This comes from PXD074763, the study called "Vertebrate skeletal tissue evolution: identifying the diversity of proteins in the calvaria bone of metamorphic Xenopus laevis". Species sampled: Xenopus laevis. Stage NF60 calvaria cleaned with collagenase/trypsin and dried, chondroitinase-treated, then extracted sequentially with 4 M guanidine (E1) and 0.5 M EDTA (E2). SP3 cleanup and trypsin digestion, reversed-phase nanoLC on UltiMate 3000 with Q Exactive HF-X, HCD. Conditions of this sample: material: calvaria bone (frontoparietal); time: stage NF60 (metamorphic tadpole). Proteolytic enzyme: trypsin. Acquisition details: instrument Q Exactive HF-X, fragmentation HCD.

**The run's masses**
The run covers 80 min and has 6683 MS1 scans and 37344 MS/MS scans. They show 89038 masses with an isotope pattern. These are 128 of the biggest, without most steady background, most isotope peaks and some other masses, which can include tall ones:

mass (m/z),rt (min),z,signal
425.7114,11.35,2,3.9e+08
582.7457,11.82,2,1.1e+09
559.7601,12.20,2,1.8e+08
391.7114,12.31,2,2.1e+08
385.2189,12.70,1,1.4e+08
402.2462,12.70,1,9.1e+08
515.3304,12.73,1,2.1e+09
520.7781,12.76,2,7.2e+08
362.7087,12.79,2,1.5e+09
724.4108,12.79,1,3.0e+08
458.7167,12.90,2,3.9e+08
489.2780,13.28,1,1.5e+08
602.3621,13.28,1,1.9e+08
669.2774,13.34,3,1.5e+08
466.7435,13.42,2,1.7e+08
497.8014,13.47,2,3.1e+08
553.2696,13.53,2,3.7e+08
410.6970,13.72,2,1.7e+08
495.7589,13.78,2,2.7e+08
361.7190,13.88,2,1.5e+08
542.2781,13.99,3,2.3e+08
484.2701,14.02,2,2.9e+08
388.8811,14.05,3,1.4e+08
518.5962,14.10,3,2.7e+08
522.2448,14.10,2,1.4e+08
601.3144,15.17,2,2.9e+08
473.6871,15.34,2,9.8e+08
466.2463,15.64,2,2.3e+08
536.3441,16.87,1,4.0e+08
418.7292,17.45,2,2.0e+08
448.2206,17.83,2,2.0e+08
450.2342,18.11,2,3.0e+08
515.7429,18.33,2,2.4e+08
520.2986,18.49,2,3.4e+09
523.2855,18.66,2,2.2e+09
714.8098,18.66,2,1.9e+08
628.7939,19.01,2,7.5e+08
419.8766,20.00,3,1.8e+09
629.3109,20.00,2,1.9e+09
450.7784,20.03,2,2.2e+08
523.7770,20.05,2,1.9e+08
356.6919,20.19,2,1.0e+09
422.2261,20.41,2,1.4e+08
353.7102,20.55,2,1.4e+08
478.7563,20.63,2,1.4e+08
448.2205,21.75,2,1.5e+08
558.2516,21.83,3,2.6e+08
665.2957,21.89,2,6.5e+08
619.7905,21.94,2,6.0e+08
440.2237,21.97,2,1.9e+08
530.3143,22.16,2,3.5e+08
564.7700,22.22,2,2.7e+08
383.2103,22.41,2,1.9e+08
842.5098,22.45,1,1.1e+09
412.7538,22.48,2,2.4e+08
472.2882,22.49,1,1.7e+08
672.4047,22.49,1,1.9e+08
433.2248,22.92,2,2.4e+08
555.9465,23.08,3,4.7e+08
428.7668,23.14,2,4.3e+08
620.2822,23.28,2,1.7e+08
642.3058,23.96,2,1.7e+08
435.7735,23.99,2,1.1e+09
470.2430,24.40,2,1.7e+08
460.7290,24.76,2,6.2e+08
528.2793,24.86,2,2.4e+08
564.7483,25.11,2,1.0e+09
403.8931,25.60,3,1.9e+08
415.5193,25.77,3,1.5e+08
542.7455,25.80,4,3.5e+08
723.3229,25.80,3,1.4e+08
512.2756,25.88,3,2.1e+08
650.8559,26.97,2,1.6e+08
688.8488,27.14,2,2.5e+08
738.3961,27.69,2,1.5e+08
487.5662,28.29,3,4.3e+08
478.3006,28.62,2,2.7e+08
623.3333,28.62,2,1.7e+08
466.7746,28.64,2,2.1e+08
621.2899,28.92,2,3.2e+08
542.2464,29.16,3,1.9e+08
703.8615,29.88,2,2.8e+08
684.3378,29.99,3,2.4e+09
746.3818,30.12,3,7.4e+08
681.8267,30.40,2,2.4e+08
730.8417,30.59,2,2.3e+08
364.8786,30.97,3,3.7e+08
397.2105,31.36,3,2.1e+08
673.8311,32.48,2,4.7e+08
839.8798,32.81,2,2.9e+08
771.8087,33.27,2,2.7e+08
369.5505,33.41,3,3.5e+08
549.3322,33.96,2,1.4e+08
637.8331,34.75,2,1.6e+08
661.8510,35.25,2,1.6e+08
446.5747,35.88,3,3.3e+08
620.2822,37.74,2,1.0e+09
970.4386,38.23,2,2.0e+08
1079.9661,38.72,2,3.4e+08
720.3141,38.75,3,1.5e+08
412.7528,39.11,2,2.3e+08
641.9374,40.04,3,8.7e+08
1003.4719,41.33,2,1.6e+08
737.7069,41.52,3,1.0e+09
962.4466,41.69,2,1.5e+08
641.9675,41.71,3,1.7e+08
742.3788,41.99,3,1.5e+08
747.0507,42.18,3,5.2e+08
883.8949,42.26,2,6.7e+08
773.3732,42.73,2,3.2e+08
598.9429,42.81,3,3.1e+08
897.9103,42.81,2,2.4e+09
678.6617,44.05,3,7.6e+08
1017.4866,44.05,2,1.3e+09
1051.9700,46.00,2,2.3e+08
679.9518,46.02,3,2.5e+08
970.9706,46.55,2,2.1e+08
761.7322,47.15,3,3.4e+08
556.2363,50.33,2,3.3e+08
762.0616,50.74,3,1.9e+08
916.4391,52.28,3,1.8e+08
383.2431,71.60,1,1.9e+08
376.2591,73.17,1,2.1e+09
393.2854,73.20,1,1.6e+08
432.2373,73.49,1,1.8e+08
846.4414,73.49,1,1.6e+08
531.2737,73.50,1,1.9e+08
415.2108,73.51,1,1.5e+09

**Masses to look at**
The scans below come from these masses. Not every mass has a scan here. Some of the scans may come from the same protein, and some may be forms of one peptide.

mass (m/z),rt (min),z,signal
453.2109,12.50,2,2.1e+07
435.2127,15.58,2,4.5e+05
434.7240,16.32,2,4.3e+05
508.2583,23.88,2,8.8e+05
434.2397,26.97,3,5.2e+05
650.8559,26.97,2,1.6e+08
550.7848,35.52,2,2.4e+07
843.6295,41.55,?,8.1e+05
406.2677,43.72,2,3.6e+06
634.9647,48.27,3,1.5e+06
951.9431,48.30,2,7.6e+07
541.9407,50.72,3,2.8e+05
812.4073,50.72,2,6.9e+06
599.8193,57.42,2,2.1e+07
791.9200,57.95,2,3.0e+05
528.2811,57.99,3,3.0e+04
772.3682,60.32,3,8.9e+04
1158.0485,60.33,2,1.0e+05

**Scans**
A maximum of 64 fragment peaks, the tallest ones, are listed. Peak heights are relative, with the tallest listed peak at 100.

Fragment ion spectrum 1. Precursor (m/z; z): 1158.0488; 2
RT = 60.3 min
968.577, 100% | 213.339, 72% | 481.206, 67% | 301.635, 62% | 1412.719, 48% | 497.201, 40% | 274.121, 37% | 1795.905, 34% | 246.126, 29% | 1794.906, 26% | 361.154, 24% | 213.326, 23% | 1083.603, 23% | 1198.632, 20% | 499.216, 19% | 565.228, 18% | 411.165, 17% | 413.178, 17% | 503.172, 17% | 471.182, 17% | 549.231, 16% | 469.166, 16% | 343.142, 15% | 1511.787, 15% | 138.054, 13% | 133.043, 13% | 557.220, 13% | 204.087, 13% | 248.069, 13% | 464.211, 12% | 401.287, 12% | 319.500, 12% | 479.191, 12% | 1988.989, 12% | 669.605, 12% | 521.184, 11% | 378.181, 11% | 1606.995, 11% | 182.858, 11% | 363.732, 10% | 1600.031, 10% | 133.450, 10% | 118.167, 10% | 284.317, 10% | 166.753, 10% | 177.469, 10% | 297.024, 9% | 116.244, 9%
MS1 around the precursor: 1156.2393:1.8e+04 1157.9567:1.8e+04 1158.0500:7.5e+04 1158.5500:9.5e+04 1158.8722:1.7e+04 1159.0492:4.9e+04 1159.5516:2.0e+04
Putative peptide: C(cam)LSC(cam)PDAVDVDDPELLDLLR
ID confidence: 90%
Also possible: none found
Protein: T-kininogen 1 isoform X1 (kng1.S, A0A8J1KTU5)
Fragment assignments:
968.577, 100% = y8+ | 213.339, 72% = unassigned | 481.206, 67% = unassigned | 301.635, 62% = unassigned | 1412.719, 48% = y12+ | 497.201, 40% = unassigned | 274.121, 37% = b2+ | 1795.905, 34% = y16+ 13C | 246.126, 29% = a2+ | 1794.906, 26% = y16+ | 361.154, 24% = b3+ | 213.326, 23% = unassigned | 1083.603, 23% = y9+ | 1198.632, 20% = y10+ | 499.216, 19% = unassigned | 565.228, 18% = unassigned | 411.165, 17% = unassigned | 413.178, 17% = unassigned | 503.172, 17% = b4-H2O+ | 471.182, 17% = unassigned | 549.231, 16% = unassigned | 469.166, 16% = unassigned | 343.142, 15% = b3-H2O+ | 1511.787, 15% = y13+ | 138.054, 13% = unassigned | 133.043, 13% = a1+ | 557.220, 13% = unassigned | 204.087, 13% = unassigned | 248.069, 13% = unassigned | 464.211, 12% = unassigned | 401.287, 12% = y3+ | 319.500, 12% = unassigned | 479.191, 12% = unassigned | 1988.989, 12% = unassigned | 669.605, 12% = unassigned | 521.184, 11% = b4+ | 378.181, 11% = unassigned | 1606.995, 11% = unassigned | 182.858, 11% = unassigned | 363.732, 10% = unassigned | 1600.031, 10% = unassigned | 133.450, 10% = unassigned | 118.167, 10% = unassigned | 284.317, 10% = unassigned | 166.753, 10% = unassigned | 177.469, 10% = unassigned | 297.024, 9% = unassigned | 116.244, 9% = unassigned

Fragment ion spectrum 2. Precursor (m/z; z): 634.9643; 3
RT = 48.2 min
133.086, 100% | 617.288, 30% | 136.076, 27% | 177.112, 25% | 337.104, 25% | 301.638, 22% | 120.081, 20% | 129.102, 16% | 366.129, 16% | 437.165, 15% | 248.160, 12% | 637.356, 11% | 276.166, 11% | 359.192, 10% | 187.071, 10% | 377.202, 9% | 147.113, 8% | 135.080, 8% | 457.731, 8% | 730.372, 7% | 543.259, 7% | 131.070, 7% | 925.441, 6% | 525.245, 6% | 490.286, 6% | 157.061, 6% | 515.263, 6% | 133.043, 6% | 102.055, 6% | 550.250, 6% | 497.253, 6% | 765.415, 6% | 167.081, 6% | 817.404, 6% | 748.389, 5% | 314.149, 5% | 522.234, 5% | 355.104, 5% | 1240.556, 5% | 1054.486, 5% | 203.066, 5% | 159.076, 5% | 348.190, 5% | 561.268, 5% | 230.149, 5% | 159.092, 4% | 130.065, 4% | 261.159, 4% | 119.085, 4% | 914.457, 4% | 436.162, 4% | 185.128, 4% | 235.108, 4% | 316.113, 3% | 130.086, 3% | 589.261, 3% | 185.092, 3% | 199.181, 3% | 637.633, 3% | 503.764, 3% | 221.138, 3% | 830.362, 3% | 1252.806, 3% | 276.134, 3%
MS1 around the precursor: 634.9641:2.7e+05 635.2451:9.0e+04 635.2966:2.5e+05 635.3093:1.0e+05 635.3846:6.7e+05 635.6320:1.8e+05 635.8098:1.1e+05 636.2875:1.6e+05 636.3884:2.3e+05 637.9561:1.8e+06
Putative peptide: SDYAILGEEC(cam)QFIETK
ID confidence: 99%
Also possible: none found
Protein: T-kininogen 1 isoform X1 (kng1.S, A0A8J1KTU5)
Fragment assignments:
133.086, 100% = unassigned | 617.288, 30% = unassigned | 136.076, 27% = immonium Y | 177.112, 25% = unassigned | 337.104, 25% = unassigned | 301.638, 22% = unassigned | 120.081, 20% = immonium F | 129.102, 16% = y1-H2O+ | 366.129, 16% = b3+ | 437.165, 15% = b4+ | 248.160, 12% = y2+ | 637.356, 11% = y5+ | 276.166, 11% = unassigned | 359.192, 10% = y3-H2O+ | 187.071, 10% = unassigned | 377.202, 9% = y3+ | 147.113, 8% = y1+ | 135.080, 8% = unassigned | 457.731, 8% = unassigned | 730.372, 7% = unassigned | 543.259, 7% = unassigned | 131.070, 7% = unassigned | 925.441, 6% = y7+ | 525.245, 6% = unassigned | 490.286, 6% = y4+ | 157.061, 6% = unassigned | 515.263, 6% = unassigned | 133.043, 6% = immonium C(cam) | 102.055, 6% = immonium E | 550.250, 6% = b5+ | 497.253, 6% = unassigned | 765.415, 6% = y6+ | 167.081, 6% = unassigned | 817.404, 6% = unassigned | 748.389, 5% = y6-NH3+ | 314.149, 5% = unassigned | 522.234, 5% = unassigned | 355.104, 5% = unassigned | 1240.556, 5% = y10+ | 1054.486, 5% = y8+ | 203.066, 5% = b2+ | 159.076, 5% = unassigned | 348.190, 5% = internal-YAI | 561.268, 5% = unassigned | 230.149, 5% = y2-H2O+ | 159.092, 4% = unassigned | 130.065, 4% = unassigned | 261.159, 4% = unassigned | 119.085, 4% = unassigned | 914.457, 4% = unassigned | 436.162, 4% = internal-C(cam)QF | 185.128, 4% = unassigned | 235.108, 4% = unassigned | 316.113, 3% = internal-GEE | 130.086, 3% = y1-NH3+ | 589.261, 3% = unassigned | 185.092, 3% = unassigned | 199.181, 3% = unassigned | 637.633, 3% = unassigned | 503.764, 3% = unassigned | 221.138, 3% = unassigned | 830.362, 3% = unassigned | 1252.806, 3% = unassigned | 276.134, 3% = unassigned

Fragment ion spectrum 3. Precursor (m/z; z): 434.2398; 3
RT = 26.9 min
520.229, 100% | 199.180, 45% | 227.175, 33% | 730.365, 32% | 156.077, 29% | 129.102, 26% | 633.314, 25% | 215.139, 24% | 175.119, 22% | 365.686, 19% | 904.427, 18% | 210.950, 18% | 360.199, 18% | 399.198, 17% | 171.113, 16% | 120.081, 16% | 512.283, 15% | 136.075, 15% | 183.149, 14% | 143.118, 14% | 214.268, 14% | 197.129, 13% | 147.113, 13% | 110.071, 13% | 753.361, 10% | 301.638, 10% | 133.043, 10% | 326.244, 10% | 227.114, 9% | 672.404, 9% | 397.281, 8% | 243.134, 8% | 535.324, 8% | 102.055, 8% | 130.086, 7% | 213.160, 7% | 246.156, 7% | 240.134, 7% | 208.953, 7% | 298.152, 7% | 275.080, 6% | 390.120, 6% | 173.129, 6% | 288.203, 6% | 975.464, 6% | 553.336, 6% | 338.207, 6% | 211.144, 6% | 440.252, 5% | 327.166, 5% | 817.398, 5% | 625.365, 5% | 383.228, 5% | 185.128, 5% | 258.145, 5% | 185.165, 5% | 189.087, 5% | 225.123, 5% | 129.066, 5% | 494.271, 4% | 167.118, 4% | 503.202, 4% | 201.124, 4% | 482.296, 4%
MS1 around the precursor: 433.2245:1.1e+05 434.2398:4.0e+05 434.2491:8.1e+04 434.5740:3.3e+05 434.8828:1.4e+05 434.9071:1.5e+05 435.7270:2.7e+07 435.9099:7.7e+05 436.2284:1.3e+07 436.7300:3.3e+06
Putative peptide: IIVASSPIC(cam)NAR
ID confidence: 99%
Also possible: none found
Protein: T-kininogen 1 isoform X1 (kng1.S, A0A8J1KTU5)
Fragment assignments:
520.229, 100% = y4+ | 199.180, 45% = a2+ | 227.175, 33% = b2+ | 730.365, 32% = y6+ | 156.077, 29% = unassigned | 129.102, 26% = unassigned | 633.314, 25% = y5+ | 215.139, 24% = unassigned | 175.119, 22% = y1+ | 365.686, 19% = y6++ | 904.427, 18% = y8+ | 210.950, 18% = unassigned | 360.199, 18% = y3+ | 399.198, 17% = unassigned | 171.113, 16% = internal-VA | 120.081, 16% = unassigned | 512.283, 15% = unassigned | 136.075, 15% = unassigned | 183.149, 14% = internal-PI-CO | 143.118, 14% = internal-VA-CO | 214.268, 14% = unassigned | 197.129, 13% = unassigned | 147.113, 13% = unassigned | 110.071, 13% = unassigned | 753.361, 10% = unassigned | 301.638, 10% = unassigned | 133.043, 10% = immonium C(cam) | 326.244, 10% = b3+ | 227.114, 9% = unassigned | 672.404, 9% = unassigned | 397.281, 8% = b4+ | 243.134, 8% = unassigned | 535.324, 8% = unassigned | 102.055, 8% = unassigned | 130.086, 7% = unassigned | 213.160, 7% = internal-IV | 246.156, 7% = y2+ | 240.134, 7% = internal-VAS-H2O | 208.953, 7% = unassigned | 298.152, 7% = unassigned | 275.080, 6% = internal-C(cam)N | 390.120, 6% = unassigned | 173.129, 6% = unassigned | 288.203, 6% = unassigned | 975.464, 6% = y9+ | 553.336, 6% = b6-H2O+ | 338.207, 6% = unassigned | 211.144, 6% = internal-PI | 440.252, 5% = unassigned | 327.166, 5% = unassigned | 817.398, 5% = y7+ | 625.365, 5% = unassigned | 383.228, 5% = unassigned | 185.128, 5% = unassigned | 258.145, 5% = internal-VAS | 185.165, 5% = internal-IV-CO | 189.087, 5% = unassigned | 225.123, 5% = unassigned | 129.066, 5% = unassigned | 494.271, 4% = unassigned | 167.118, 4% = unassigned | 503.202, 4% = y4-NH3+ | 201.124, 4% = unassigned | 482.296, 4% = unassigned

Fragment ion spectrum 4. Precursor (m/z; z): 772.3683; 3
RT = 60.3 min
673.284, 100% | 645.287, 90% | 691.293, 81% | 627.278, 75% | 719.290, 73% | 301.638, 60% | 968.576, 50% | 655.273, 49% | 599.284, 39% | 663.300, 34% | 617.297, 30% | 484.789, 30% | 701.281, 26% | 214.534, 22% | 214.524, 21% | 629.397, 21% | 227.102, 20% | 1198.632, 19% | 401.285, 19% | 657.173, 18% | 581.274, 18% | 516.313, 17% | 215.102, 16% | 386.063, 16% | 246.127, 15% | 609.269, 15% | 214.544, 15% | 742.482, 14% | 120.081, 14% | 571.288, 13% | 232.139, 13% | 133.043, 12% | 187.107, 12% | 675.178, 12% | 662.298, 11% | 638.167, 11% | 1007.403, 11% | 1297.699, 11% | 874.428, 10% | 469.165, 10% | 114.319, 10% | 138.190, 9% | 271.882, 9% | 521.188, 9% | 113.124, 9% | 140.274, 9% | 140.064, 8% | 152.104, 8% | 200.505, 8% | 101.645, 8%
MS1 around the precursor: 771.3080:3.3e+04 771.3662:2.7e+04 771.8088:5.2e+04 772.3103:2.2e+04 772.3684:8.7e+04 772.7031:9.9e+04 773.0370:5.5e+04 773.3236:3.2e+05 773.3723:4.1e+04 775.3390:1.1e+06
The same neutral mass as scan 1, at another charge and at about the same time. Shared peaks include that scan's b4+, y3+, y8+ and y10+.
Putative peptide: C(cam)LSC(cam)PDAVDVDDPELLDLLR
ID confidence: 90%
Also possible: none found
Protein: T-kininogen 1 isoform X1 (kng1.S, A0A8J1KTU5)
Fragment assignments:
673.284, 100% = unassigned | 645.287, 90% = unassigned | 691.293, 81% = unassigned | 627.278, 75% = unassigned | 719.290, 73% = unassigned | 301.638, 60% = unassigned | 968.576, 50% = y8+ | 655.273, 49% = unassigned | 599.284, 39% = unassigned | 663.300, 34% = unassigned | 617.297, 30% = unassigned | 484.789, 30% = y8++ | 701.281, 26% = unassigned | 214.534, 22% = unassigned | 214.524, 21% = unassigned | 629.397, 21% = y5+ | 227.102, 20% = unassigned | 1198.632, 19% = y10+ | 401.285, 19% = y3+ | 657.173, 18% = unassigned | 581.274, 18% = unassigned | 516.313, 17% = y4+ | 215.102, 16% = unassigned | 386.063, 16% = unassigned | 246.127, 15% = a2+ | 609.269, 15% = unassigned | 214.544, 15% = unassigned | 742.482, 14% = y6+ | 120.081, 14% = unassigned | 571.288, 13% = unassigned | 232.139, 13% = unassigned | 133.043, 12% = a1+ | 187.107, 12% = unassigned | 675.178, 12% = unassigned | 662.298, 11% = unassigned | 638.167, 11% = unassigned | 1007.403, 11% = unassigned | 1297.699, 11% = y11+ | 874.428, 10% = unassigned | 469.165, 10% = unassigned | 114.319, 10% = unassigned | 138.190, 9% = unassigned | 271.882, 9% = unassigned | 521.188, 9% = b4+ | 113.124, 9% = unassigned | 140.274, 9% = unassigned | 140.064, 8% = unassigned | 152.104, 8% = unassigned | 200.505, 8% = unassigned | 101.645, 8% = unassigned

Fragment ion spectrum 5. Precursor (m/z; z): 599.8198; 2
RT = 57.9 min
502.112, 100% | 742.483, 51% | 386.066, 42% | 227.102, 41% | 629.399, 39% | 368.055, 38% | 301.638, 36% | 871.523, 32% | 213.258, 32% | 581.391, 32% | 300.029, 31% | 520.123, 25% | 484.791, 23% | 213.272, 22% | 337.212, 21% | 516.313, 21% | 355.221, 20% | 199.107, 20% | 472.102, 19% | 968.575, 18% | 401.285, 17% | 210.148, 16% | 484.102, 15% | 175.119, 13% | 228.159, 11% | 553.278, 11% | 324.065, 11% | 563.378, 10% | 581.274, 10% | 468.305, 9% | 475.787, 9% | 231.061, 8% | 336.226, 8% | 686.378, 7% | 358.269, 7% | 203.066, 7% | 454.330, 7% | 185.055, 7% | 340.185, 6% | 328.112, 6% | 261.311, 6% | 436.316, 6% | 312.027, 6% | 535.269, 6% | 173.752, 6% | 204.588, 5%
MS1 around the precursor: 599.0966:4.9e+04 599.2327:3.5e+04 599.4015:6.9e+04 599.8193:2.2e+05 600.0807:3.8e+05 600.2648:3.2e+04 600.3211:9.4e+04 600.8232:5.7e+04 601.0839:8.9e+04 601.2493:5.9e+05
Compared with scan 4, this peptide measures about 1116.46 Da lighter. Shared peaks include scan 4's y3+, y4+, y5+, y6+, y8+ and y8++.
Putative peptide: DDPELLDLLR
ID confidence: 99%
Also possible: none found
Protein: T-kininogen 1 isoform X1 (kng1.S, A0A8J1KTU5)
Fragment assignments:
502.112, 100% = unassigned | 742.483, 51% = y6+ | 386.066, 42% = unassigned | 227.102, 41% = unassigned | 629.399, 39% = y5+ | 368.055, 38% = unassigned | 301.638, 36% = unassigned | 871.523, 32% = y7+ | 213.258, 32% = unassigned | 581.391, 32% = unassigned | 300.029, 31% = unassigned | 520.123, 25% = unassigned | 484.791, 23% = y8++ | 213.272, 22% = unassigned | 337.212, 21% = unassigned | 516.313, 21% = y4+ | 355.221, 20% = unassigned | 199.107, 20% = unassigned | 472.102, 19% = unassigned | 968.575, 18% = y8+ | 401.285, 17% = y3+ | 210.148, 16% = unassigned | 484.102, 15% = unassigned | 175.119, 13% = y1+ | 228.159, 11% = unassigned | 553.278, 11% = unassigned | 324.065, 11% = unassigned | 563.378, 10% = unassigned | 581.274, 10% = unassigned | 468.305, 9% = unassigned | 475.787, 9% = y8-H2O++ | 231.061, 8% = b2+ | 336.226, 8% = unassigned | 686.378, 7% = unassigned | 358.269, 7% = unassigned | 203.066, 7% = a2+ | 454.330, 7% = unassigned | 185.055, 7% = unassigned | 340.185, 6% = internal-PEL | 328.112, 6% = b3+ | 261.311, 6% = unassigned | 436.316, 6% = unassigned | 312.027, 6% = unassigned | 535.269, 6% = unassigned | 173.752, 6% = unassigned | 204.588, 5% = unassigned

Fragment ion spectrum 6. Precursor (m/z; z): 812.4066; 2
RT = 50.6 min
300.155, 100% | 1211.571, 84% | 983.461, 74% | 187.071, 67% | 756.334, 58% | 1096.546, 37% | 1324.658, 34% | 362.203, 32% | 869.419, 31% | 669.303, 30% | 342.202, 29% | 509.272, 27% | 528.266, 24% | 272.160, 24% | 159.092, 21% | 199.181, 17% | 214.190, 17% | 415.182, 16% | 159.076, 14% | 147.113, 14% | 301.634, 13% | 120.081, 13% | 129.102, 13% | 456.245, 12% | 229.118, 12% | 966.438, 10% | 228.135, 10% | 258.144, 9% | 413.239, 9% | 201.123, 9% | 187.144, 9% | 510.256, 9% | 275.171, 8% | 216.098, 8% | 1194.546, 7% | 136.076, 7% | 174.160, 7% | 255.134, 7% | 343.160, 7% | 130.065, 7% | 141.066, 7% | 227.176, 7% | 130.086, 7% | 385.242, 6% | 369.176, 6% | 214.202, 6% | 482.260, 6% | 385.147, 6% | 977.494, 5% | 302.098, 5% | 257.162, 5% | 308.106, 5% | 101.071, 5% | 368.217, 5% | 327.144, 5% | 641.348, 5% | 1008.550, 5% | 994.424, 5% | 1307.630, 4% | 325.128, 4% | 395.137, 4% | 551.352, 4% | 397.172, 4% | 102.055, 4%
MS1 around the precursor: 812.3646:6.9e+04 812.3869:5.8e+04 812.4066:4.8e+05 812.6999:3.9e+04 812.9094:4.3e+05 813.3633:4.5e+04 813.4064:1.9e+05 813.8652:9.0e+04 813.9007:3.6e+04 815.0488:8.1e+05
Putative peptide: GEIIDINLSC(cam)FSQK
ID confidence: 99%
Also possible: none found
Protein: T-kininogen 1 isoform X1 (kng1.S, A0A8J1KTU5)
Fragment assignments:
300.155, 100% = b3+ | 1211.571, 84% = y10+ | 983.461, 74% = y8+ | 187.071, 67% = b2+ | 756.334, 58% = y6+ | 1096.546, 37% = y9+ | 1324.658, 34% = y11+ | 362.203, 32% = y3+ | 869.419, 31% = y7+ | 669.303, 30% = y5+ | 342.202, 29% = internal-IID | 509.272, 27% = y4+ | 528.266, 24% = b5+ | 272.160, 24% = a3+ | 159.092, 21% = unassigned | 199.181, 17% = internal-II-CO | 214.190, 17% = unassigned | 415.182, 16% = unassigned | 159.076, 14% = a2+ | 147.113, 14% = y1+ | 301.634, 13% = unassigned | 120.081, 13% = immonium F | 129.102, 13% = y1-H2O+ | 456.245, 12% = internal-IDIN | 229.118, 12% = internal-ID | 966.438, 10% = y8-NH3+ | 228.135, 10% = internal-IN | 258.144, 9% = y2-NH3+ | 413.239, 9% = b4+ | 201.123, 9% = internal-LS | 187.144, 9% = unassigned | 510.256, 9% = b5-H2O+ | 275.171, 8% = y2+ | 216.098, 8% = internal-SQ | 1194.546, 7% = y10-NH3+ | 136.076, 7% = unassigned | 174.160, 7% = unassigned | 255.134, 7% = unassigned | 343.160, 7% = internal-DIN | 130.065, 7% = unassigned | 141.066, 7% = unassigned | 227.176, 7% = internal-II | 130.086, 7% = y1-NH3+ | 385.242, 6% = a4+ | 369.176, 6% = unassigned | 214.202, 6% = unassigned | 482.260, 6% = unassigned | 385.147, 6% = unassigned | 977.494, 5% = unassigned | 302.098, 5% = unassigned | 257.162, 5% = y2-H2O+ | 308.106, 5% = internal-C(cam)F | 101.071, 5% = immonium Q | 368.217, 5% = unassigned | 327.144, 5% = unassigned | 641.348, 5% = b6+ | 1008.550, 5% = unassigned | 994.424, 5% = unassigned | 1307.630, 4% = y11-NH3+ | 325.128, 4% = unassigned | 395.137, 4% = internal-SC(cam)F | 551.352, 4% = unassigned | 397.172, 4% = unassigned | 102.055, 4% = immonium E

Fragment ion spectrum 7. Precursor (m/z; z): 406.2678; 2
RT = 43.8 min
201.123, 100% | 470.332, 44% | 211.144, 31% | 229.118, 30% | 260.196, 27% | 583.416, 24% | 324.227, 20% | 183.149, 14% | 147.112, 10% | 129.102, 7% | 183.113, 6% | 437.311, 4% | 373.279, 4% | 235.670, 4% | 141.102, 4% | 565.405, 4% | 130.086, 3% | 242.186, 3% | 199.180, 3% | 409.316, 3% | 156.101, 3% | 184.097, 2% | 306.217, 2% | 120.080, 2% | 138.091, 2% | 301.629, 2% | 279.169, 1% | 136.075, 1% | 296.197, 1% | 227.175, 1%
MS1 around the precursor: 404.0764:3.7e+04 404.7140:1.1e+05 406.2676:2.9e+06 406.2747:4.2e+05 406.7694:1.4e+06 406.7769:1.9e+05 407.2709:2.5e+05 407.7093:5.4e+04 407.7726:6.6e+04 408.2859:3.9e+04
Putative peptide: DLLPLIK
ID confidence: 50%
Also possible: DLLPIIK, 50%
Leucine and isoleucine cannot be told apart here.
Protein: T-kininogen 1 isoform X1 (kng1.S, A0A8J1KTU5)
Fragment assignments (top candidate):
201.123, 100% = a2+ | 470.332, 44% = y4+ | 211.144, 31% = internal-LP | 229.118, 30% = b2+ | 260.196, 27% = y2+ | 583.416, 24% = y5+ | 324.227, 20% = internal-LLP | 183.149, 14% = internal-LP-CO | 147.112, 10% = y1+ | 129.102, 7% = y1-H2O+ | 183.113, 6% = unassigned | 437.311, 4% = internal-LLPL | 373.279, 4% = y3+ | 235.670, 4% = y4++ | 141.102, 4% = unassigned | 565.405, 4% = unassigned | 130.086, 3% = y1-NH3+ | 242.186, 3% = y2-H2O+ | 199.180, 3% = internal-LL-CO | 409.316, 3% = unassigned | 156.101, 3% = unassigned | 184.097, 2% = unassigned | 306.217, 2% = unassigned | 120.080, 2% = unassigned | 138.091, 2% = unassigned | 301.629, 2% = unassigned | 279.169, 1% = unassigned | 136.075, 1% = unassigned | 296.197, 1% = unassigned | 227.175, 1% = internal-LL

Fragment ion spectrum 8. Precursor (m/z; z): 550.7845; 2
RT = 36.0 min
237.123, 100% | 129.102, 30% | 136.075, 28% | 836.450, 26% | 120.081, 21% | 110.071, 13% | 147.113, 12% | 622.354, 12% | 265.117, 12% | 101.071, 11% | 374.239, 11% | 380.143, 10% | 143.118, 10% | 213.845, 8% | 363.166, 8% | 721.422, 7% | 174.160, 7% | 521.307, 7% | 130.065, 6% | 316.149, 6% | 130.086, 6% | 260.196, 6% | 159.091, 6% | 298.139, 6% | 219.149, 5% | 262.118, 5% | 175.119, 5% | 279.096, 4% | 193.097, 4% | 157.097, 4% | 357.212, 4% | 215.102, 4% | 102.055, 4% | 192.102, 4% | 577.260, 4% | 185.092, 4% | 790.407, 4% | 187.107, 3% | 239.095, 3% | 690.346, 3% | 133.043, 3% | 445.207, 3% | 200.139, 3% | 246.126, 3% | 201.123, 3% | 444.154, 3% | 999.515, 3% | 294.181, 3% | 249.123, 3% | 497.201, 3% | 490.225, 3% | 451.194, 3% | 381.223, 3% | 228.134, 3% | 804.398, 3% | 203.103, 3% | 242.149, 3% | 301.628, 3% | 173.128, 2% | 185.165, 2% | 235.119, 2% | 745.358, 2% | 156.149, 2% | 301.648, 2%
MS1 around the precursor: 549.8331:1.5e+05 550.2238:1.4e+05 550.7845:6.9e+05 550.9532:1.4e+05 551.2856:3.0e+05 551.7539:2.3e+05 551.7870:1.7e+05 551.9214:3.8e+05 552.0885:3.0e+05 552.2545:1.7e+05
Putative peptide: TYDVTFNIK
ID confidence: 99%
Also possible: none found
Protein: T-kininogen 1 isoform X1 (kng1.S, A0A8J1KTU5)
Fragment assignments:
237.123, 100% = a2+ | 129.102, 30% = y1-H2O+ | 136.075, 28% = immonium Y | 836.450, 26% = y7+ | 120.081, 21% = immonium F | 110.071, 13% = unassigned | 147.113, 12% = y1+ | 622.354, 12% = y5+ | 265.117, 12% = b2+ | 101.071, 11% = unassigned | 374.239, 11% = y3+ | 380.143, 10% = b3+ | 143.118, 10% = unassigned | 213.845, 8% = unassigned | 363.166, 8% = internal-TFN | 721.422, 7% = y6+ | 174.160, 7% = unassigned | 521.307, 7% = y4+ | 130.065, 6% = unassigned | 316.149, 6% = internal-DVT | 130.086, 6% = y1-NH3+ | 260.196, 6% = y2+ | 159.091, 6% = unassigned | 298.139, 6% = internal-DVT-H2O | 219.149, 5% = unassigned | 262.118, 5% = internal-FN | 175.119, 5% = unassigned | 279.096, 4% = internal-YD | 193.097, 4% = unassigned | 157.097, 4% = unassigned | 357.212, 4% = y3-NH3+ | 215.102, 4% = internal-DV | 102.055, 4% = unassigned | 192.102, 4% = unassigned | 577.260, 4% = unassigned | 185.092, 4% = unassigned | 790.407, 4% = unassigned | 187.107, 3% = internal-DV-CO | 239.095, 3% = unassigned | 690.346, 3% = unassigned | 133.043, 3% = unassigned | 445.207, 3% = unassigned | 200.139, 3% = internal-NI-CO | 246.126, 3% = unassigned | 201.123, 3% = internal-VT | 444.154, 3% = unassigned | 999.515, 3% = y8+ | 294.181, 3% = unassigned | 249.123, 3% = internal-TF | 497.201, 3% = unassigned | 490.225, 3% = unassigned | 451.194, 3% = unassigned | 381.223, 3% = unassigned | 228.134, 3% = internal-NI | 804.398, 3% = unassigned | 203.103, 3% = unassigned | 242.149, 3% = unassigned | 301.628, 3% = unassigned | 173.128, 2% = internal-VT-CO | 185.165, 2% = unassigned | 235.119, 2% = unassigned | 745.358, 2% = unassigned | 156.149, 2% = unassigned | 301.648, 2% = unassigned

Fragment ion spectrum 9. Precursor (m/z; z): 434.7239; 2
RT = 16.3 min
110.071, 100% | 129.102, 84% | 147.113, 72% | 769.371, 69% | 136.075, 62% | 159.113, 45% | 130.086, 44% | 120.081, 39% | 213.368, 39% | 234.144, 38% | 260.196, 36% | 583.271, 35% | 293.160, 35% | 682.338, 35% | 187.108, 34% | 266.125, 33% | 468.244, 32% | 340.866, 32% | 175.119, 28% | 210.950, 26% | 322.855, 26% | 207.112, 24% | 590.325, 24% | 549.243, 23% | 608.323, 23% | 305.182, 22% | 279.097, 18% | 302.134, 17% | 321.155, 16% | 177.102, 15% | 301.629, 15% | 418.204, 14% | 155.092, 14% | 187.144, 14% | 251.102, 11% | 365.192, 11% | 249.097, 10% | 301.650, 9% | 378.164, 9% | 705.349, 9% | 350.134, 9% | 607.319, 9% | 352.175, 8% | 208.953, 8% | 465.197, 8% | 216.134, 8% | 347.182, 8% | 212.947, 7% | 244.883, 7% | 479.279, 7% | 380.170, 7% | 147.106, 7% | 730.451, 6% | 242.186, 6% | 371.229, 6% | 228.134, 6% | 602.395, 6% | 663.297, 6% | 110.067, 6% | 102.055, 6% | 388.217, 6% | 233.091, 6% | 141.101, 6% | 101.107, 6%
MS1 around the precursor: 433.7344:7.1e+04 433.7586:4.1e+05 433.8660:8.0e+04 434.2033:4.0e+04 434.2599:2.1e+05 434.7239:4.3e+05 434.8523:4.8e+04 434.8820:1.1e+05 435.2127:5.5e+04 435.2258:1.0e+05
Putative peptide: VSVDYASK
ID confidence: 99%
Also possible: none found
Protein: T-kininogen 1 isoform X1 (kng1.S, A0A8J1KTU5)
Fragment assignments:
110.071, 100% = unassigned | 129.102, 84% = y1-H2O+ | 147.113, 72% = y1+ | 769.371, 69% = y7+ | 136.075, 62% = immonium Y | 159.113, 45% = a2+ | 130.086, 44% = y1-NH3+ | 120.081, 39% = unassigned | 213.368, 39% = unassigned | 234.144, 38% = y2+ | 260.196, 36% = unassigned | 583.271, 35% = y5+ | 293.160, 35% = unassigned | 682.338, 35% = y6+ | 187.108, 34% = b2+ | 266.125, 33% = unassigned | 468.244, 32% = y4+ | 340.866, 32% = unassigned | 175.119, 28% = unassigned | 210.950, 26% = unassigned | 322.855, 26% = unassigned | 207.112, 24% = unassigned | 590.325, 24% = unassigned | 549.243, 23% = unassigned | 608.323, 23% = unassigned | 305.182, 22% = y3+ | 279.097, 18% = unassigned | 302.134, 17% = internal-SVD | 321.155, 16% = unassigned | 177.102, 15% = unassigned | 301.629, 15% = unassigned | 418.204, 14% = unassigned | 155.092, 14% = unassigned | 187.144, 14% = unassigned | 251.102, 11% = unassigned | 365.192, 11% = unassigned | 249.097, 10% = unassigned | 301.650, 9% = unassigned | 378.164, 9% = internal-VDY | 705.349, 9% = unassigned | 350.134, 9% = internal-DYA | 607.319, 9% = unassigned | 352.175, 8% = unassigned | 208.953, 8% = unassigned | 465.197, 8% = internal-SVDY | 216.134, 8% = y2-H2O+ | 347.182, 8% = unassigned | 212.947, 7% = unassigned | 244.883, 7% = unassigned | 479.279, 7% = unassigned | 380.170, 7% = unassigned | 147.106, 7% = unassigned | 730.451, 6% = unassigned | 242.186, 6% = unassigned | 371.229, 6% = unassigned | 228.134, 6% = unassigned | 602.395, 6% = unassigned | 663.297, 6% = unassigned | 110.067, 6% = unassigned | 102.055, 6% = unassigned | 388.217, 6% = unassigned | 233.091, 6% = unassigned | 141.101, 6% = unassigned | 101.107, 6% = immonium K

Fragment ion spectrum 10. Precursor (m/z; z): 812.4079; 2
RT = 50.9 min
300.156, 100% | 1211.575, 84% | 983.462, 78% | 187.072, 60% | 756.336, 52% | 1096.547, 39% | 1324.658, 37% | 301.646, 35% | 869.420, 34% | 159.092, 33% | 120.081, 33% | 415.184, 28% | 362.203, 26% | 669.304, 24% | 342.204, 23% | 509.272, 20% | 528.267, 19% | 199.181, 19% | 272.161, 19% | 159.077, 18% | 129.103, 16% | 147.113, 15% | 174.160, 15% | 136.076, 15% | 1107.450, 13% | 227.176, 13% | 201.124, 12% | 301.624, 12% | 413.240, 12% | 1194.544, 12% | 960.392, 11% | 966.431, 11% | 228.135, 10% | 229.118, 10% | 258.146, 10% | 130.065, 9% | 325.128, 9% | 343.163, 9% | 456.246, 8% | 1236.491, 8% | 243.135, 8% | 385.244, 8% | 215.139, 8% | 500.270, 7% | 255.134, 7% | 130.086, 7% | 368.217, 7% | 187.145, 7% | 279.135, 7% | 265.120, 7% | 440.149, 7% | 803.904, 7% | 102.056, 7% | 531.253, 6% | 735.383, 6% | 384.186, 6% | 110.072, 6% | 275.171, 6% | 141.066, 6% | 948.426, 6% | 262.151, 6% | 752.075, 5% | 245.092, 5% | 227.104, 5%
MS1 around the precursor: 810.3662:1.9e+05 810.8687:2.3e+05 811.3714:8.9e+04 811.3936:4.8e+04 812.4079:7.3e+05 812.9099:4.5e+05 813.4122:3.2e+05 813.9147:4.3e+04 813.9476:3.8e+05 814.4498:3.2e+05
Same precursor as scan 6 and at about the same time. The peaks in common include that scan's y4+, y5+, y6+, y7+, y8+, y9+, y10+ and y11+.
Putative peptide: GEIIDINLSC(cam)FSQK
ID confidence: 99%
Also possible: none found
Protein: T-kininogen 1 isoform X1 (kng1.S, A0A8J1KTU5)
Fragment assignments:
300.156, 100% = b3+ | 1211.575, 84% = y10+ | 983.462, 78% = y8+ | 187.072, 60% = b2+ | 756.336, 52% = y6+ | 1096.547, 39% = y9+ | 1324.658, 37% = y11+ | 301.646, 35% = unassigned | 869.420, 34% = y7+ | 159.092, 33% = unassigned | 120.081, 33% = immonium F | 415.184, 28% = unassigned | 362.203, 26% = y3+ | 669.304, 24% = y5+ | 342.204, 23% = internal-IID | 509.272, 20% = y4+ | 528.267, 19% = b5+ | 199.181, 19% = internal-II-CO | 272.161, 19% = a3+ | 159.077, 18% = a2+ | 129.103, 16% = y1-H2O+ | 147.113, 15% = y1+ | 174.160, 15% = unassigned | 136.076, 15% = unassigned | 1107.450, 13% = unassigned | 227.176, 13% = internal-II | 201.124, 12% = internal-LS | 301.624, 12% = unassigned | 413.240, 12% = b4+ | 1194.544, 12% = y10-NH3+ | 960.392, 11% = unassigned | 966.431, 11% = y8-NH3+ | 228.135, 10% = internal-IN | 229.118, 10% = internal-ID | 258.146, 10% = y2-NH3+ | 130.065, 9% = unassigned | 325.128, 9% = unassigned | 343.163, 9% = internal-DIN | 456.246, 8% = internal-IDIN | 1236.491, 8% = unassigned | 243.135, 8% = internal-EI | 385.244, 8% = a4+ | 215.139, 8% = internal-EI-CO | 500.270, 7% = a5+ | 255.134, 7% = unassigned | 130.086, 7% = y1-NH3+ | 368.217, 7% = unassigned | 187.145, 7% = unassigned | 279.135, 7% = unassigned | 265.120, 7% = unassigned | 440.149, 7% = unassigned | 803.904, 7% = unassigned | 102.056, 7% = immonium E | 531.253, 6% = unassigned | 735.383, 6% = unassigned | 384.186, 6% = unassigned | 110.072, 6% = unassigned | 275.171, 6% = y2+ | 141.066, 6% = unassigned | 948.426, 6% = unassigned | 262.151, 6% = unassigned | 752.075, 5% = unassigned | 245.092, 5% = unassigned | 227.104, 5% = unassigned

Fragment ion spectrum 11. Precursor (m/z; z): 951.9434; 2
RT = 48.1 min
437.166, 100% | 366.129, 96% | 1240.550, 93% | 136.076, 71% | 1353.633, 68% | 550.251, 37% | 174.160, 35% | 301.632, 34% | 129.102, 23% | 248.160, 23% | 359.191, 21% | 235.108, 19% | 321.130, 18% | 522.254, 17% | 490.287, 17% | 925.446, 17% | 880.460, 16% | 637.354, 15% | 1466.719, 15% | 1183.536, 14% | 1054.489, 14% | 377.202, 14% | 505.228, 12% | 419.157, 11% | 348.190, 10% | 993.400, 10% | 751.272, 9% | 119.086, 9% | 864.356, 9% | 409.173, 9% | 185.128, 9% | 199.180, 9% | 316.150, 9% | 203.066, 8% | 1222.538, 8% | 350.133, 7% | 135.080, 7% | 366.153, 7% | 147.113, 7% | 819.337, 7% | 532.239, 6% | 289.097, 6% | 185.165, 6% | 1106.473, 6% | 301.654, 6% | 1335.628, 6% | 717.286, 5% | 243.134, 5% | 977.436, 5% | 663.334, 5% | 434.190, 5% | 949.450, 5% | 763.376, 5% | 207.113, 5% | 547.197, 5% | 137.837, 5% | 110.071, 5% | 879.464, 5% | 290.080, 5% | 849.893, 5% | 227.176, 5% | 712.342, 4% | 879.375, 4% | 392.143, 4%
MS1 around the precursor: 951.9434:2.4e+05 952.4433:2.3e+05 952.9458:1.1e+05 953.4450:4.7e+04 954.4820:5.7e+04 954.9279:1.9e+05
Same neutral mass as scan 2, at another charge and at about the same time. The peaks in common include that scan's y1+, y2+, y3+, y4+, y5+, y7+, y8+ and y10+.
Putative peptide: SDYAILGEEC(cam)QFIETK
ID confidence: 99%
Also possible: none found
Protein: T-kininogen 1 isoform X1 (kng1.S, A0A8J1KTU5)
Fragment assignments:
437.166, 100% = b4+ | 366.129, 96% = b3+ | 1240.550, 93% = y10+ | 136.076, 71% = immonium Y | 1353.633, 68% = y11+ | 550.251, 37% = b5+ | 174.160, 35% = unassigned | 301.632, 34% = unassigned | 129.102, 23% = y1-H2O+ | 248.160, 23% = y2+ | 359.191, 21% = y3-H2O+ | 235.108, 19% = internal-YA | 321.130, 18% = unassigned | 522.254, 17% = a5+ | 490.287, 17% = y4+ | 925.446, 17% = y7+ | 880.460, 16% = unassigned | 637.354, 15% = y5+ | 1466.719, 15% = y12+ | 1183.536, 14% = y9+ | 1054.489, 14% = y8+ | 377.202, 14% = y3+ | 505.228, 12% = unassigned | 419.157, 11% = b4-H2O+ | 348.190, 10% = internal-YAI | 993.400, 10% = unassigned | 751.272, 9% = unassigned | 119.086, 9% = unassigned | 864.356, 9% = unassigned | 409.173, 9% = a4+ | 185.128, 9% = internal-AI | 199.180, 9% = internal-IL-CO | 316.150, 9% = unassigned | 203.066, 8% = b2+ | 1222.538, 8% = y10-H2O+ | 350.133, 7% = internal-DYA | 135.080, 7% = unassigned | 366.153, 7% = unassigned | 147.113, 7% = y1+ | 819.337, 7% = unassigned | 532.239, 6% = b5-H2O+ | 289.097, 6% = internal-C(cam)Q | 185.165, 6% = unassigned | 1106.473, 6% = unassigned | 301.654, 6% = unassigned | 1335.628, 6% = y11-H2O+ | 717.286, 5% = unassigned | 243.134, 5% = internal-IE | 977.436, 5% = unassigned | 663.334, 5% = b6+ | 434.190, 5% = unassigned | 949.450, 5% = unassigned | 763.376, 5% = unassigned | 207.113, 5% = internal-YA-CO | 547.197, 5% = unassigned | 137.837, 5% = unassigned | 110.071, 5% = unassigned | 879.464, 5% = unassigned | 290.080, 5% = internal-EC(cam) | 849.893, 5% = unassigned | 227.176, 5% = internal-IL | 712.342, 4% = unassigned | 879.375, 4% = unassigned | 392.143, 4% = unassigned

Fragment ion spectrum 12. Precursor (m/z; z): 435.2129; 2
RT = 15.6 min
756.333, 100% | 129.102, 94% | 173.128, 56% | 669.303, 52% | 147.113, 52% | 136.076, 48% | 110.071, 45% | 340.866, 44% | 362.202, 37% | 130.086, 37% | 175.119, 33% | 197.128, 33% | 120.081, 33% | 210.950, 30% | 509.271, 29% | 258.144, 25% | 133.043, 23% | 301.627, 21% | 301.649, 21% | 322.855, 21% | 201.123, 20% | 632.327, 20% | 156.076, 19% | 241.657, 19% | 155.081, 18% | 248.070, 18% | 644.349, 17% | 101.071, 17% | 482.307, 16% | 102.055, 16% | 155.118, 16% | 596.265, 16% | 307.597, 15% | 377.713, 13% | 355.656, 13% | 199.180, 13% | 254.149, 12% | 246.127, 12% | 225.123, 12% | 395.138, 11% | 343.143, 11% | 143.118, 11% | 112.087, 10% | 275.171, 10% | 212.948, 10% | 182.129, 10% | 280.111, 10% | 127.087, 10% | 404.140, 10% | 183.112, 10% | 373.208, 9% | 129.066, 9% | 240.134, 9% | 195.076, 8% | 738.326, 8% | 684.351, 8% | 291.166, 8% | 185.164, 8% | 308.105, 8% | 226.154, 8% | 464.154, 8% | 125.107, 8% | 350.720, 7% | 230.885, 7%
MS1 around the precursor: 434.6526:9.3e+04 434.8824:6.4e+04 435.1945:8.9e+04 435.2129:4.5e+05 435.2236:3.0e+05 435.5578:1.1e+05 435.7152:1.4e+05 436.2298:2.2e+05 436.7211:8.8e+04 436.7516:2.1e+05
Relative to scan 6, the neutral mass is about 754.39 Da lighter. Recurring here: scan 6's y1+, y2+, y3+, y4+, y5+ and y6+.
Putative peptide: LSC(cam)FSQK
ID confidence: 99%
Also possible: none found
Protein: T-kininogen 1 isoform X1 (kng1.S, A0A8J1KTU5)
Fragment assignments:
756.333, 100% = y6+ | 129.102, 94% = y1-H2O+ | 173.128, 56% = a2+ | 669.303, 52% = y5+ | 147.113, 52% = y1+ | 136.076, 48% = unassigned | 110.071, 45% = unassigned | 340.866, 44% = unassigned | 362.202, 37% = y3+ | 130.086, 37% = y1-NH3+ | 175.119, 33% = unassigned | 197.128, 33% = unassigned | 120.081, 33% = immonium F | 210.950, 30% = unassigned | 509.271, 29% = y4+ | 258.144, 25% = y2-NH3+ | 133.043, 23% = immonium C(cam) | 301.627, 21% = unassigned | 301.649, 21% = unassigned | 322.855, 21% = unassigned | 201.123, 20% = b2+ | 632.327, 20% = unassigned | 156.076, 19% = unassigned | 241.657, 19% = unassigned | 155.081, 18% = unassigned | 248.070, 18% = unassigned | 644.349, 17% = unassigned | 101.071, 17% = immonium Q | 482.307, 16% = unassigned | 102.055, 16% = unassigned | 155.118, 16% = unassigned | 596.265, 16% = unassigned | 307.597, 15% = unassigned | 377.713, 13% = unassigned | 355.656, 13% = unassigned | 199.180, 13% = unassigned | 254.149, 12% = unassigned | 246.127, 12% = unassigned | 225.123, 12% = unassigned | 395.138, 11% = internal-SC(cam)F | 343.143, 11% = b3-H2O+ | 143.118, 11% = unassigned | 112.087, 10% = unassigned | 275.171, 10% = y2+ | 212.948, 10% = unassigned | 182.129, 10% = unassigned | 280.111, 10% = unassigned | 127.087, 10% = unassigned | 404.140, 10% = unassigned | 183.112, 10% = b2-H2O+ | 373.208, 9% = unassigned | 129.066, 9% = unassigned | 240.134, 9% = unassigned | 195.076, 8% = unassigned | 738.326, 8% = y6-H2O+ | 684.351, 8% = unassigned | 291.166, 8% = unassigned | 185.164, 8% = unassigned | 308.105, 8% = unassigned | 226.154, 8% = unassigned | 464.154, 8% = unassigned | 125.107, 8% = unassigned | 350.720, 7% = unassigned | 230.885, 7% = unassigned

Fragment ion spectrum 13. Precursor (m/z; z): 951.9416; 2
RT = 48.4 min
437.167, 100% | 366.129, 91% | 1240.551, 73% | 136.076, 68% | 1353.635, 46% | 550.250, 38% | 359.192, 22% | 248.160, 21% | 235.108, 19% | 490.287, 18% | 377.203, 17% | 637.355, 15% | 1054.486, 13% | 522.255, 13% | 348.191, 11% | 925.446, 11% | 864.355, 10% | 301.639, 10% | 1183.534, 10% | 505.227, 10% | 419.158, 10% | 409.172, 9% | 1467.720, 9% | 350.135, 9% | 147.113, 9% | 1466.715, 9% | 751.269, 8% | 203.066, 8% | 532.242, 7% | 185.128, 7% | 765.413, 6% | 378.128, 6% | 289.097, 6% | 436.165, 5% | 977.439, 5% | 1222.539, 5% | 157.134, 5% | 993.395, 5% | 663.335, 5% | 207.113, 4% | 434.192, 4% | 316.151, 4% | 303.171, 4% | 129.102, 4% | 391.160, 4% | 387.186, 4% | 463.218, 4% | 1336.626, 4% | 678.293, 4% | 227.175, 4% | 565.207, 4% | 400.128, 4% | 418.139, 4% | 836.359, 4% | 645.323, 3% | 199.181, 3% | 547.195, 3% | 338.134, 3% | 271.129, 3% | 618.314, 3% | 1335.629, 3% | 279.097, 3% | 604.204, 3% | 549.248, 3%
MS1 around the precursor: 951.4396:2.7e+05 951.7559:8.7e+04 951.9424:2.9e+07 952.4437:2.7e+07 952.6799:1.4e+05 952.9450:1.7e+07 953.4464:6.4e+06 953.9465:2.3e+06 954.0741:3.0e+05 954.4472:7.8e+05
The same neutral mass as scan 2, in a different charge state and at about the same time. The peaks in common include scan 2's y2+, y3+, y4+, y5+, y6+, y7+, y8+ and y10+.
Putative peptide: SDYAILGEEC(cam)QFIETK
ID confidence: 99%
Also possible: none found
Protein: T-kininogen 1 isoform X1 (kng1.S, A0A8J1KTU5)
Fragment assignments:
437.167, 100% = b4+ | 366.129, 91% = b3+ | 1240.551, 73% = y10+ | 136.076, 68% = immonium Y | 1353.635, 46% = y11+ | 550.250, 38% = b5+ | 359.192, 22% = y3-H2O+ | 248.160, 21% = y2+ | 235.108, 19% = internal-YA | 490.287, 18% = y4+ | 377.203, 17% = y3+ | 637.355, 15% = y5+ | 1054.486, 13% = y8+ | 522.255, 13% = a5+ | 348.191, 11% = internal-YAI | 925.446, 11% = y7+ | 864.355, 10% = unassigned | 301.639, 10% = unassigned | 1183.534, 10% = y9+ | 505.227, 10% = unassigned | 419.158, 10% = b4-H2O+ | 409.172, 9% = a4+ | 1467.720, 9% = y12+ 13C | 350.135, 9% = internal-DYA | 147.113, 9% = y1+ | 1466.715, 9% = y12+ | 751.269, 8% = unassigned | 203.066, 8% = b2+ | 532.242, 7% = b5-H2O+ | 185.128, 7% = internal-AI | 765.413, 6% = y6+ | 378.128, 6% = unassigned | 289.097, 6% = internal-C(cam)Q | 436.165, 5% = internal-C(cam)QF | 977.439, 5% = unassigned | 1222.539, 5% = y10-H2O+ | 157.134, 5% = internal-AI-CO | 993.395, 5% = unassigned | 663.335, 5% = b6+ | 207.113, 4% = internal-YA-CO | 434.192, 4% = unassigned | 316.151, 4% = unassigned | 303.171, 4% = unassigned | 129.102, 4% = y1-H2O+ | 391.160, 4% = unassigned | 387.186, 4% = unassigned | 463.218, 4% = internal-DYAI | 1336.626, 4% = y11-H2O+ 13C | 678.293, 4% = unassigned | 227.175, 4% = internal-IL | 565.207, 4% = internal-EC(cam)QF | 400.128, 4% = internal-EC(cam)Q-H2O | 418.139, 4% = internal-EC(cam)Q | 836.359, 4% = unassigned | 645.323, 3% = b6-H2O+ | 199.181, 3% = internal-IL-CO | 547.195, 3% = unassigned | 338.134, 3% = a3+ | 271.129, 3% = unassigned | 618.314, 3% = unassigned | 1335.629, 3% = y11-H2O+ | 279.097, 3% = internal-DY | 604.204, 3% = unassigned | 549.248, 3% = internal-C(cam)QFI

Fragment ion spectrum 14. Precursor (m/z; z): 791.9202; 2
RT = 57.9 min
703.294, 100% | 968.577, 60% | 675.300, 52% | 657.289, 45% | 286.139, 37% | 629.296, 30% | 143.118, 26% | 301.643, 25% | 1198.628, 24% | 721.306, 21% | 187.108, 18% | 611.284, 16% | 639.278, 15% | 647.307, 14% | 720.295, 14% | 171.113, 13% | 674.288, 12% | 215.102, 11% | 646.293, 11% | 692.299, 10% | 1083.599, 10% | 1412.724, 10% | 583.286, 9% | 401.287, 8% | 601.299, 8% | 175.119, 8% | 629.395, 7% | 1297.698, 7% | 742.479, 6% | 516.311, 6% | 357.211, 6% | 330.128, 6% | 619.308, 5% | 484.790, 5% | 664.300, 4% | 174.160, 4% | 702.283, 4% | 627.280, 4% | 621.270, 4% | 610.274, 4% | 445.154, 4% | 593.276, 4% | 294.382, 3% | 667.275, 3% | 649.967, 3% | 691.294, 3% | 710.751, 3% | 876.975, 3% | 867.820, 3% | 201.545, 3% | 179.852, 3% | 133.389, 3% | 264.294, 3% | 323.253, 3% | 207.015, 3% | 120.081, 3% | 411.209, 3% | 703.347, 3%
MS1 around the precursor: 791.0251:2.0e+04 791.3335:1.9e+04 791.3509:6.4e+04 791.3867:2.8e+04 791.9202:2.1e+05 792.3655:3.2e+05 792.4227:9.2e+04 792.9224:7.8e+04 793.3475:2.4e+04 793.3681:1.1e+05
Against scan 5, this peptide measures about 384.20 Da heavier. Shared peaks include scan 5's y1+, y3+, y4+, y5+, y6+, y8+ and y8++.
Putative peptide: AVDVDDPELLDLLR
ID confidence: 99%
Also possible: none found
Protein: T-kininogen 1 isoform X1 (kng1.S, A0A8J1KTU5)
Fragment assignments:
703.294, 100% = unassigned | 968.577, 60% = y8+ | 675.300, 52% = unassigned | 657.289, 45% = unassigned | 286.139, 37% = b3+ | 629.296, 30% = unassigned | 143.118, 26% = a2+ | 301.643, 25% = unassigned | 1198.628, 24% = y10+ | 721.306, 21% = unassigned | 187.108, 18% = unassigned | 611.284, 16% = unassigned | 639.278, 15% = unassigned | 647.307, 14% = unassigned | 720.295, 14% = unassigned | 171.113, 13% = b2+ | 674.288, 12% = unassigned | 215.102, 11% = unassigned | 646.293, 11% = unassigned | 692.299, 10% = unassigned | 1083.599, 10% = y9+ | 1412.724, 10% = y12+ | 583.286, 9% = unassigned | 401.287, 8% = y3+ | 601.299, 8% = unassigned | 175.119, 8% = y1+ | 629.395, 7% = y5+ | 1297.698, 7% = y11+ | 742.479, 6% = y6+ | 516.311, 6% = y4+ | 357.211, 6% = unassigned | 330.128, 6% = internal-DVD | 619.308, 5% = unassigned | 484.790, 5% = y8++ | 664.300, 4% = unassigned | 174.160, 4% = unassigned | 702.283, 4% = unassigned | 627.280, 4% = unassigned | 621.270, 4% = unassigned | 610.274, 4% = unassigned | 445.154, 4% = internal-DVDD | 593.276, 4% = unassigned | 294.382, 3% = unassigned | 667.275, 3% = unassigned | 649.967, 3% = unassigned | 691.294, 3% = unassigned | 710.751, 3% = unassigned | 876.975, 3% = unassigned | 867.820, 3% = unassigned | 201.545, 3% = unassigned | 179.852, 3% = unassigned | 133.389, 3% = unassigned | 264.294, 3% = unassigned | 323.253, 3% = unassigned | 207.015, 3% = unassigned | 120.081, 3% = unassigned | 411.209, 3% = unassigned | 703.347, 3% = unassigned

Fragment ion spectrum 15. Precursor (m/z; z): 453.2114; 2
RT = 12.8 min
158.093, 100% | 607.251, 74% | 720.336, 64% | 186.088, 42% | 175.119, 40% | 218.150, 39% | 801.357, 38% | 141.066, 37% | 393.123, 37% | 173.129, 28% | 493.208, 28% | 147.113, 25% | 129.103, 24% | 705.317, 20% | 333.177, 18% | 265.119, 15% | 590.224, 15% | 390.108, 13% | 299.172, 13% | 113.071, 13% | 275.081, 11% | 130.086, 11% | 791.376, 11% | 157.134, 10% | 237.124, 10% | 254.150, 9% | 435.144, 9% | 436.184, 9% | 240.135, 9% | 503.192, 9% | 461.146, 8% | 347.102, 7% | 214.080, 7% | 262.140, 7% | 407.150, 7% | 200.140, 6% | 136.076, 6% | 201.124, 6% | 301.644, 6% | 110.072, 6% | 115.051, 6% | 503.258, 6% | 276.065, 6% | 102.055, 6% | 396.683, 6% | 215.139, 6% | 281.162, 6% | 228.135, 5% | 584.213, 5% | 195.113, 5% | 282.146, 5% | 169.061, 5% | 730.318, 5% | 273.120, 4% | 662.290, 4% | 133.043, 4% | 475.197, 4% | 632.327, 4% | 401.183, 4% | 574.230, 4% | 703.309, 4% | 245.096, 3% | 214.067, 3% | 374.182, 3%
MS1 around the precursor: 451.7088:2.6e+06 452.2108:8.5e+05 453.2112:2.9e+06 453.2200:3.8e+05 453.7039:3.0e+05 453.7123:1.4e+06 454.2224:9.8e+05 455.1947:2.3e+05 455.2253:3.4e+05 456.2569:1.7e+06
Putative peptide: NALNC(cam)DAK
ID confidence: 99%
Also possible: none found
Protein: T-kininogen 1 isoform X1 (kng1.S, A0A8J1KTU5)
Fragment assignments:
158.093, 100% = a2+ | 607.251, 74% = y5+ | 720.336, 64% = y6+ | 186.088, 42% = b2+ | 175.119, 40% = unassigned | 218.150, 39% = y2+ | 801.357, 38% = unassigned | 141.066, 37% = unassigned | 393.123, 37% = unassigned | 173.129, 28% = unassigned | 493.208, 28% = y4+ | 147.113, 25% = y1+ | 129.103, 24% = y1-H2O+ | 705.317, 20% = unassigned | 333.177, 18% = y3+ | 265.119, 15% = unassigned | 590.224, 15% = y5-NH3+ | 390.108, 13% = internal-NC(cam)D | 299.172, 13% = b3+ | 113.071, 13% = unassigned | 275.081, 11% = internal-NC(cam) | 130.086, 11% = y1-NH3+ | 791.376, 11% = y7+ | 157.134, 10% = unassigned | 237.124, 10% = unassigned | 254.150, 9% = unassigned | 435.144, 9% = unassigned | 436.184, 9% = unassigned | 240.135, 9% = unassigned | 503.192, 9% = internal-LNC(cam)D | 461.146, 8% = internal-NC(cam)DA | 347.102, 7% = internal-C(cam)DA | 214.080, 7% = unassigned | 262.140, 7% = unassigned | 407.150, 7% = unassigned | 200.140, 6% = y2-H2O+ | 136.076, 6% = unassigned | 201.124, 6% = y2-NH3+ | 301.644, 6% = unassigned | 110.072, 6% = unassigned | 115.051, 6% = unassigned | 503.258, 6% = unassigned | 276.065, 6% = internal-C(cam)D | 102.055, 6% = unassigned | 396.683, 6% = unassigned | 215.139, 6% = unassigned | 281.162, 6% = b3-H2O+ | 228.135, 5% = internal-LN | 584.213, 5% = unassigned | 195.113, 5% = unassigned | 282.146, 5% = b3-NH3+ | 169.061, 5% = b2-NH3+ | 730.318, 5% = unassigned | 273.120, 4% = unassigned | 662.290, 4% = unassigned | 133.043, 4% = immonium C(cam) | 475.197, 4% = y4-H2O+ | 632.327, 4% = unassigned | 401.183, 4% = unassigned | 574.230, 4% = unassigned | 703.309, 4% = y6-NH3+ | 245.096, 3% = unassigned | 214.067, 3% = unassigned | 374.182, 3% = unassigned

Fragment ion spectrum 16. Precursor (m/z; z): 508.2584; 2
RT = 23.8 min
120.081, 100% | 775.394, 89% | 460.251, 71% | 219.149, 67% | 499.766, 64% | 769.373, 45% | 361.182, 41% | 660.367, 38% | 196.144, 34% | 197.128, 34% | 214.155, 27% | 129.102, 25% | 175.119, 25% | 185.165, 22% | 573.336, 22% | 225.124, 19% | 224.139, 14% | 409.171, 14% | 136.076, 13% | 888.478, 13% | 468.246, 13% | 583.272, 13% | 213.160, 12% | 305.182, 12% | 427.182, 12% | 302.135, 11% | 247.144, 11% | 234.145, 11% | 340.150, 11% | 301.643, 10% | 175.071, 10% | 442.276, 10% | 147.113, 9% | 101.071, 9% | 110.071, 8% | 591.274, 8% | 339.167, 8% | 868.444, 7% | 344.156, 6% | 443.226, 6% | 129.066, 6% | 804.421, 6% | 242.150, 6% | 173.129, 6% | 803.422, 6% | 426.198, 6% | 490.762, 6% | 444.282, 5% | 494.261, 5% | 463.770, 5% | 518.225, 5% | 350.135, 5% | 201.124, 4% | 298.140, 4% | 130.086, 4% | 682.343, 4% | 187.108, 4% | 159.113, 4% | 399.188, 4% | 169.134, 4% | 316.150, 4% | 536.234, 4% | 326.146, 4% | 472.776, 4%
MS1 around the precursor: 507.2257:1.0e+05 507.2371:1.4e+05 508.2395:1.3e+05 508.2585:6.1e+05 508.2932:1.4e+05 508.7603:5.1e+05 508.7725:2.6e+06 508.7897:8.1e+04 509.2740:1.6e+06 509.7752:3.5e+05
Relative to scan 9, this peptide measures about 147.07 Da heavier. Recurring here: scan 9's y1+, y2+, y3+, y4+, y5+, y6+ and y7+.
Putative peptide: FVSVDYASK
ID confidence: 99%
Also possible: none found
Protein: T-kininogen 1 isoform X1 (kng1.S, A0A8J1KTU5)
Fragment assignments:
120.081, 100% = immonium F | 775.394, 89% = unassigned | 460.251, 71% = unassigned | 219.149, 67% = a2+ | 499.766, 64% = unassigned | 769.373, 45% = y7+ | 361.182, 41% = unassigned | 660.367, 38% = unassigned | 196.144, 34% = unassigned | 197.128, 34% = unassigned | 214.155, 27% = unassigned | 129.102, 25% = y1-H2O+ | 175.119, 25% = unassigned | 185.165, 22% = unassigned | 573.336, 22% = unassigned | 225.124, 19% = unassigned | 224.139, 14% = unassigned | 409.171, 14% = unassigned | 136.076, 13% = immonium Y | 888.478, 13% = unassigned | 468.246, 13% = y4+ | 583.272, 13% = y5+ | 213.160, 12% = unassigned | 305.182, 12% = y3+ | 427.182, 12% = unassigned | 302.135, 11% = internal-SVD | 247.144, 11% = b2+ | 234.145, 11% = y2+ | 340.150, 11% = unassigned | 301.643, 10% = unassigned | 175.071, 10% = unassigned | 442.276, 10% = unassigned | 147.113, 9% = y1+ | 101.071, 9% = unassigned | 110.071, 8% = unassigned | 591.274, 8% = unassigned | 339.167, 8% = unassigned | 868.444, 7% = y8+ | 344.156, 6% = unassigned | 443.226, 6% = unassigned | 129.066, 6% = unassigned | 804.421, 6% = unassigned | 242.150, 6% = unassigned | 173.129, 6% = unassigned | 803.422, 6% = unassigned | 426.198, 6% = unassigned | 490.762, 6% = unassigned | 444.282, 5% = unassigned | 494.261, 5% = unassigned | 463.770, 5% = unassigned | 518.225, 5% = unassigned | 350.135, 5% = internal-DYA | 201.124, 4% = unassigned | 298.140, 4% = unassigned | 130.086, 4% = y1-NH3+ | 682.343, 4% = y6+ | 187.108, 4% = unassigned | 159.113, 4% = unassigned | 399.188, 4% = unassigned | 169.134, 4% = unassigned | 316.150, 4% = unassigned | 536.234, 4% = unassigned | 326.146, 4% = unassigned | 472.776, 4% = unassigned

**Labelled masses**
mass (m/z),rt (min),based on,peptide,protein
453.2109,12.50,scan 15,NALNC(cam)DAK,kng1.S
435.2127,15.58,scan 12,LSC(cam)FSQK,kng1.S
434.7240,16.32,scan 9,VSVDYASK,kng1.S
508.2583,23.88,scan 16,FVSVDYASK,kng1.S
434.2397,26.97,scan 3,IIVASSPIC(cam)NAR,kng1.S
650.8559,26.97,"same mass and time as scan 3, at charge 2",IIVASSPIC(cam)NAR,kng1.S
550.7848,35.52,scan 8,TYDVTFNIK,kng1.S
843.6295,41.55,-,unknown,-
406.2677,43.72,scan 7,DLLPLIK (I or L uncertain),kng1.S
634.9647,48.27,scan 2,SDYAILGEEC(cam)QFIETK,kng1.S
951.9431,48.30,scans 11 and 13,SDYAILGEEC(cam)QFIETK,kng1.S
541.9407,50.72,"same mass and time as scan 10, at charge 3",GEIIDINLSC(cam)FSQK,kng1.S
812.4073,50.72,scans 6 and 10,GEIIDINLSC(cam)FSQK,kng1.S
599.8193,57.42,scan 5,DDPELLDLLR,kng1.S
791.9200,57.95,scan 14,AVDVDDPELLDLLR,kng1.S
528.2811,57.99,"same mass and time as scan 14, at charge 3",AVDVDDPELLDLLR,kng1.S
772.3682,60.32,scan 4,C(cam)LSC(cam)PDAVDVDDPELLDLLR,kng1.S
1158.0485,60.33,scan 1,C(cam)LSC(cam)PDAVDVDDPELLDLLR,kng1.S

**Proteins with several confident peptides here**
- Scans 1, 2, 3, 4, 5, 6, 7, 8, 9, 10, 11, 12, 13, 14, 15 and 16: 12 peptides of T-kininogen 1 isoform X1 (kng1.S, A0A8J1KTU5). These scans cover residues 154-160, 239-252, 255-274, 292-300, 307-315, 322-345 and 353-364 of its 633 residues.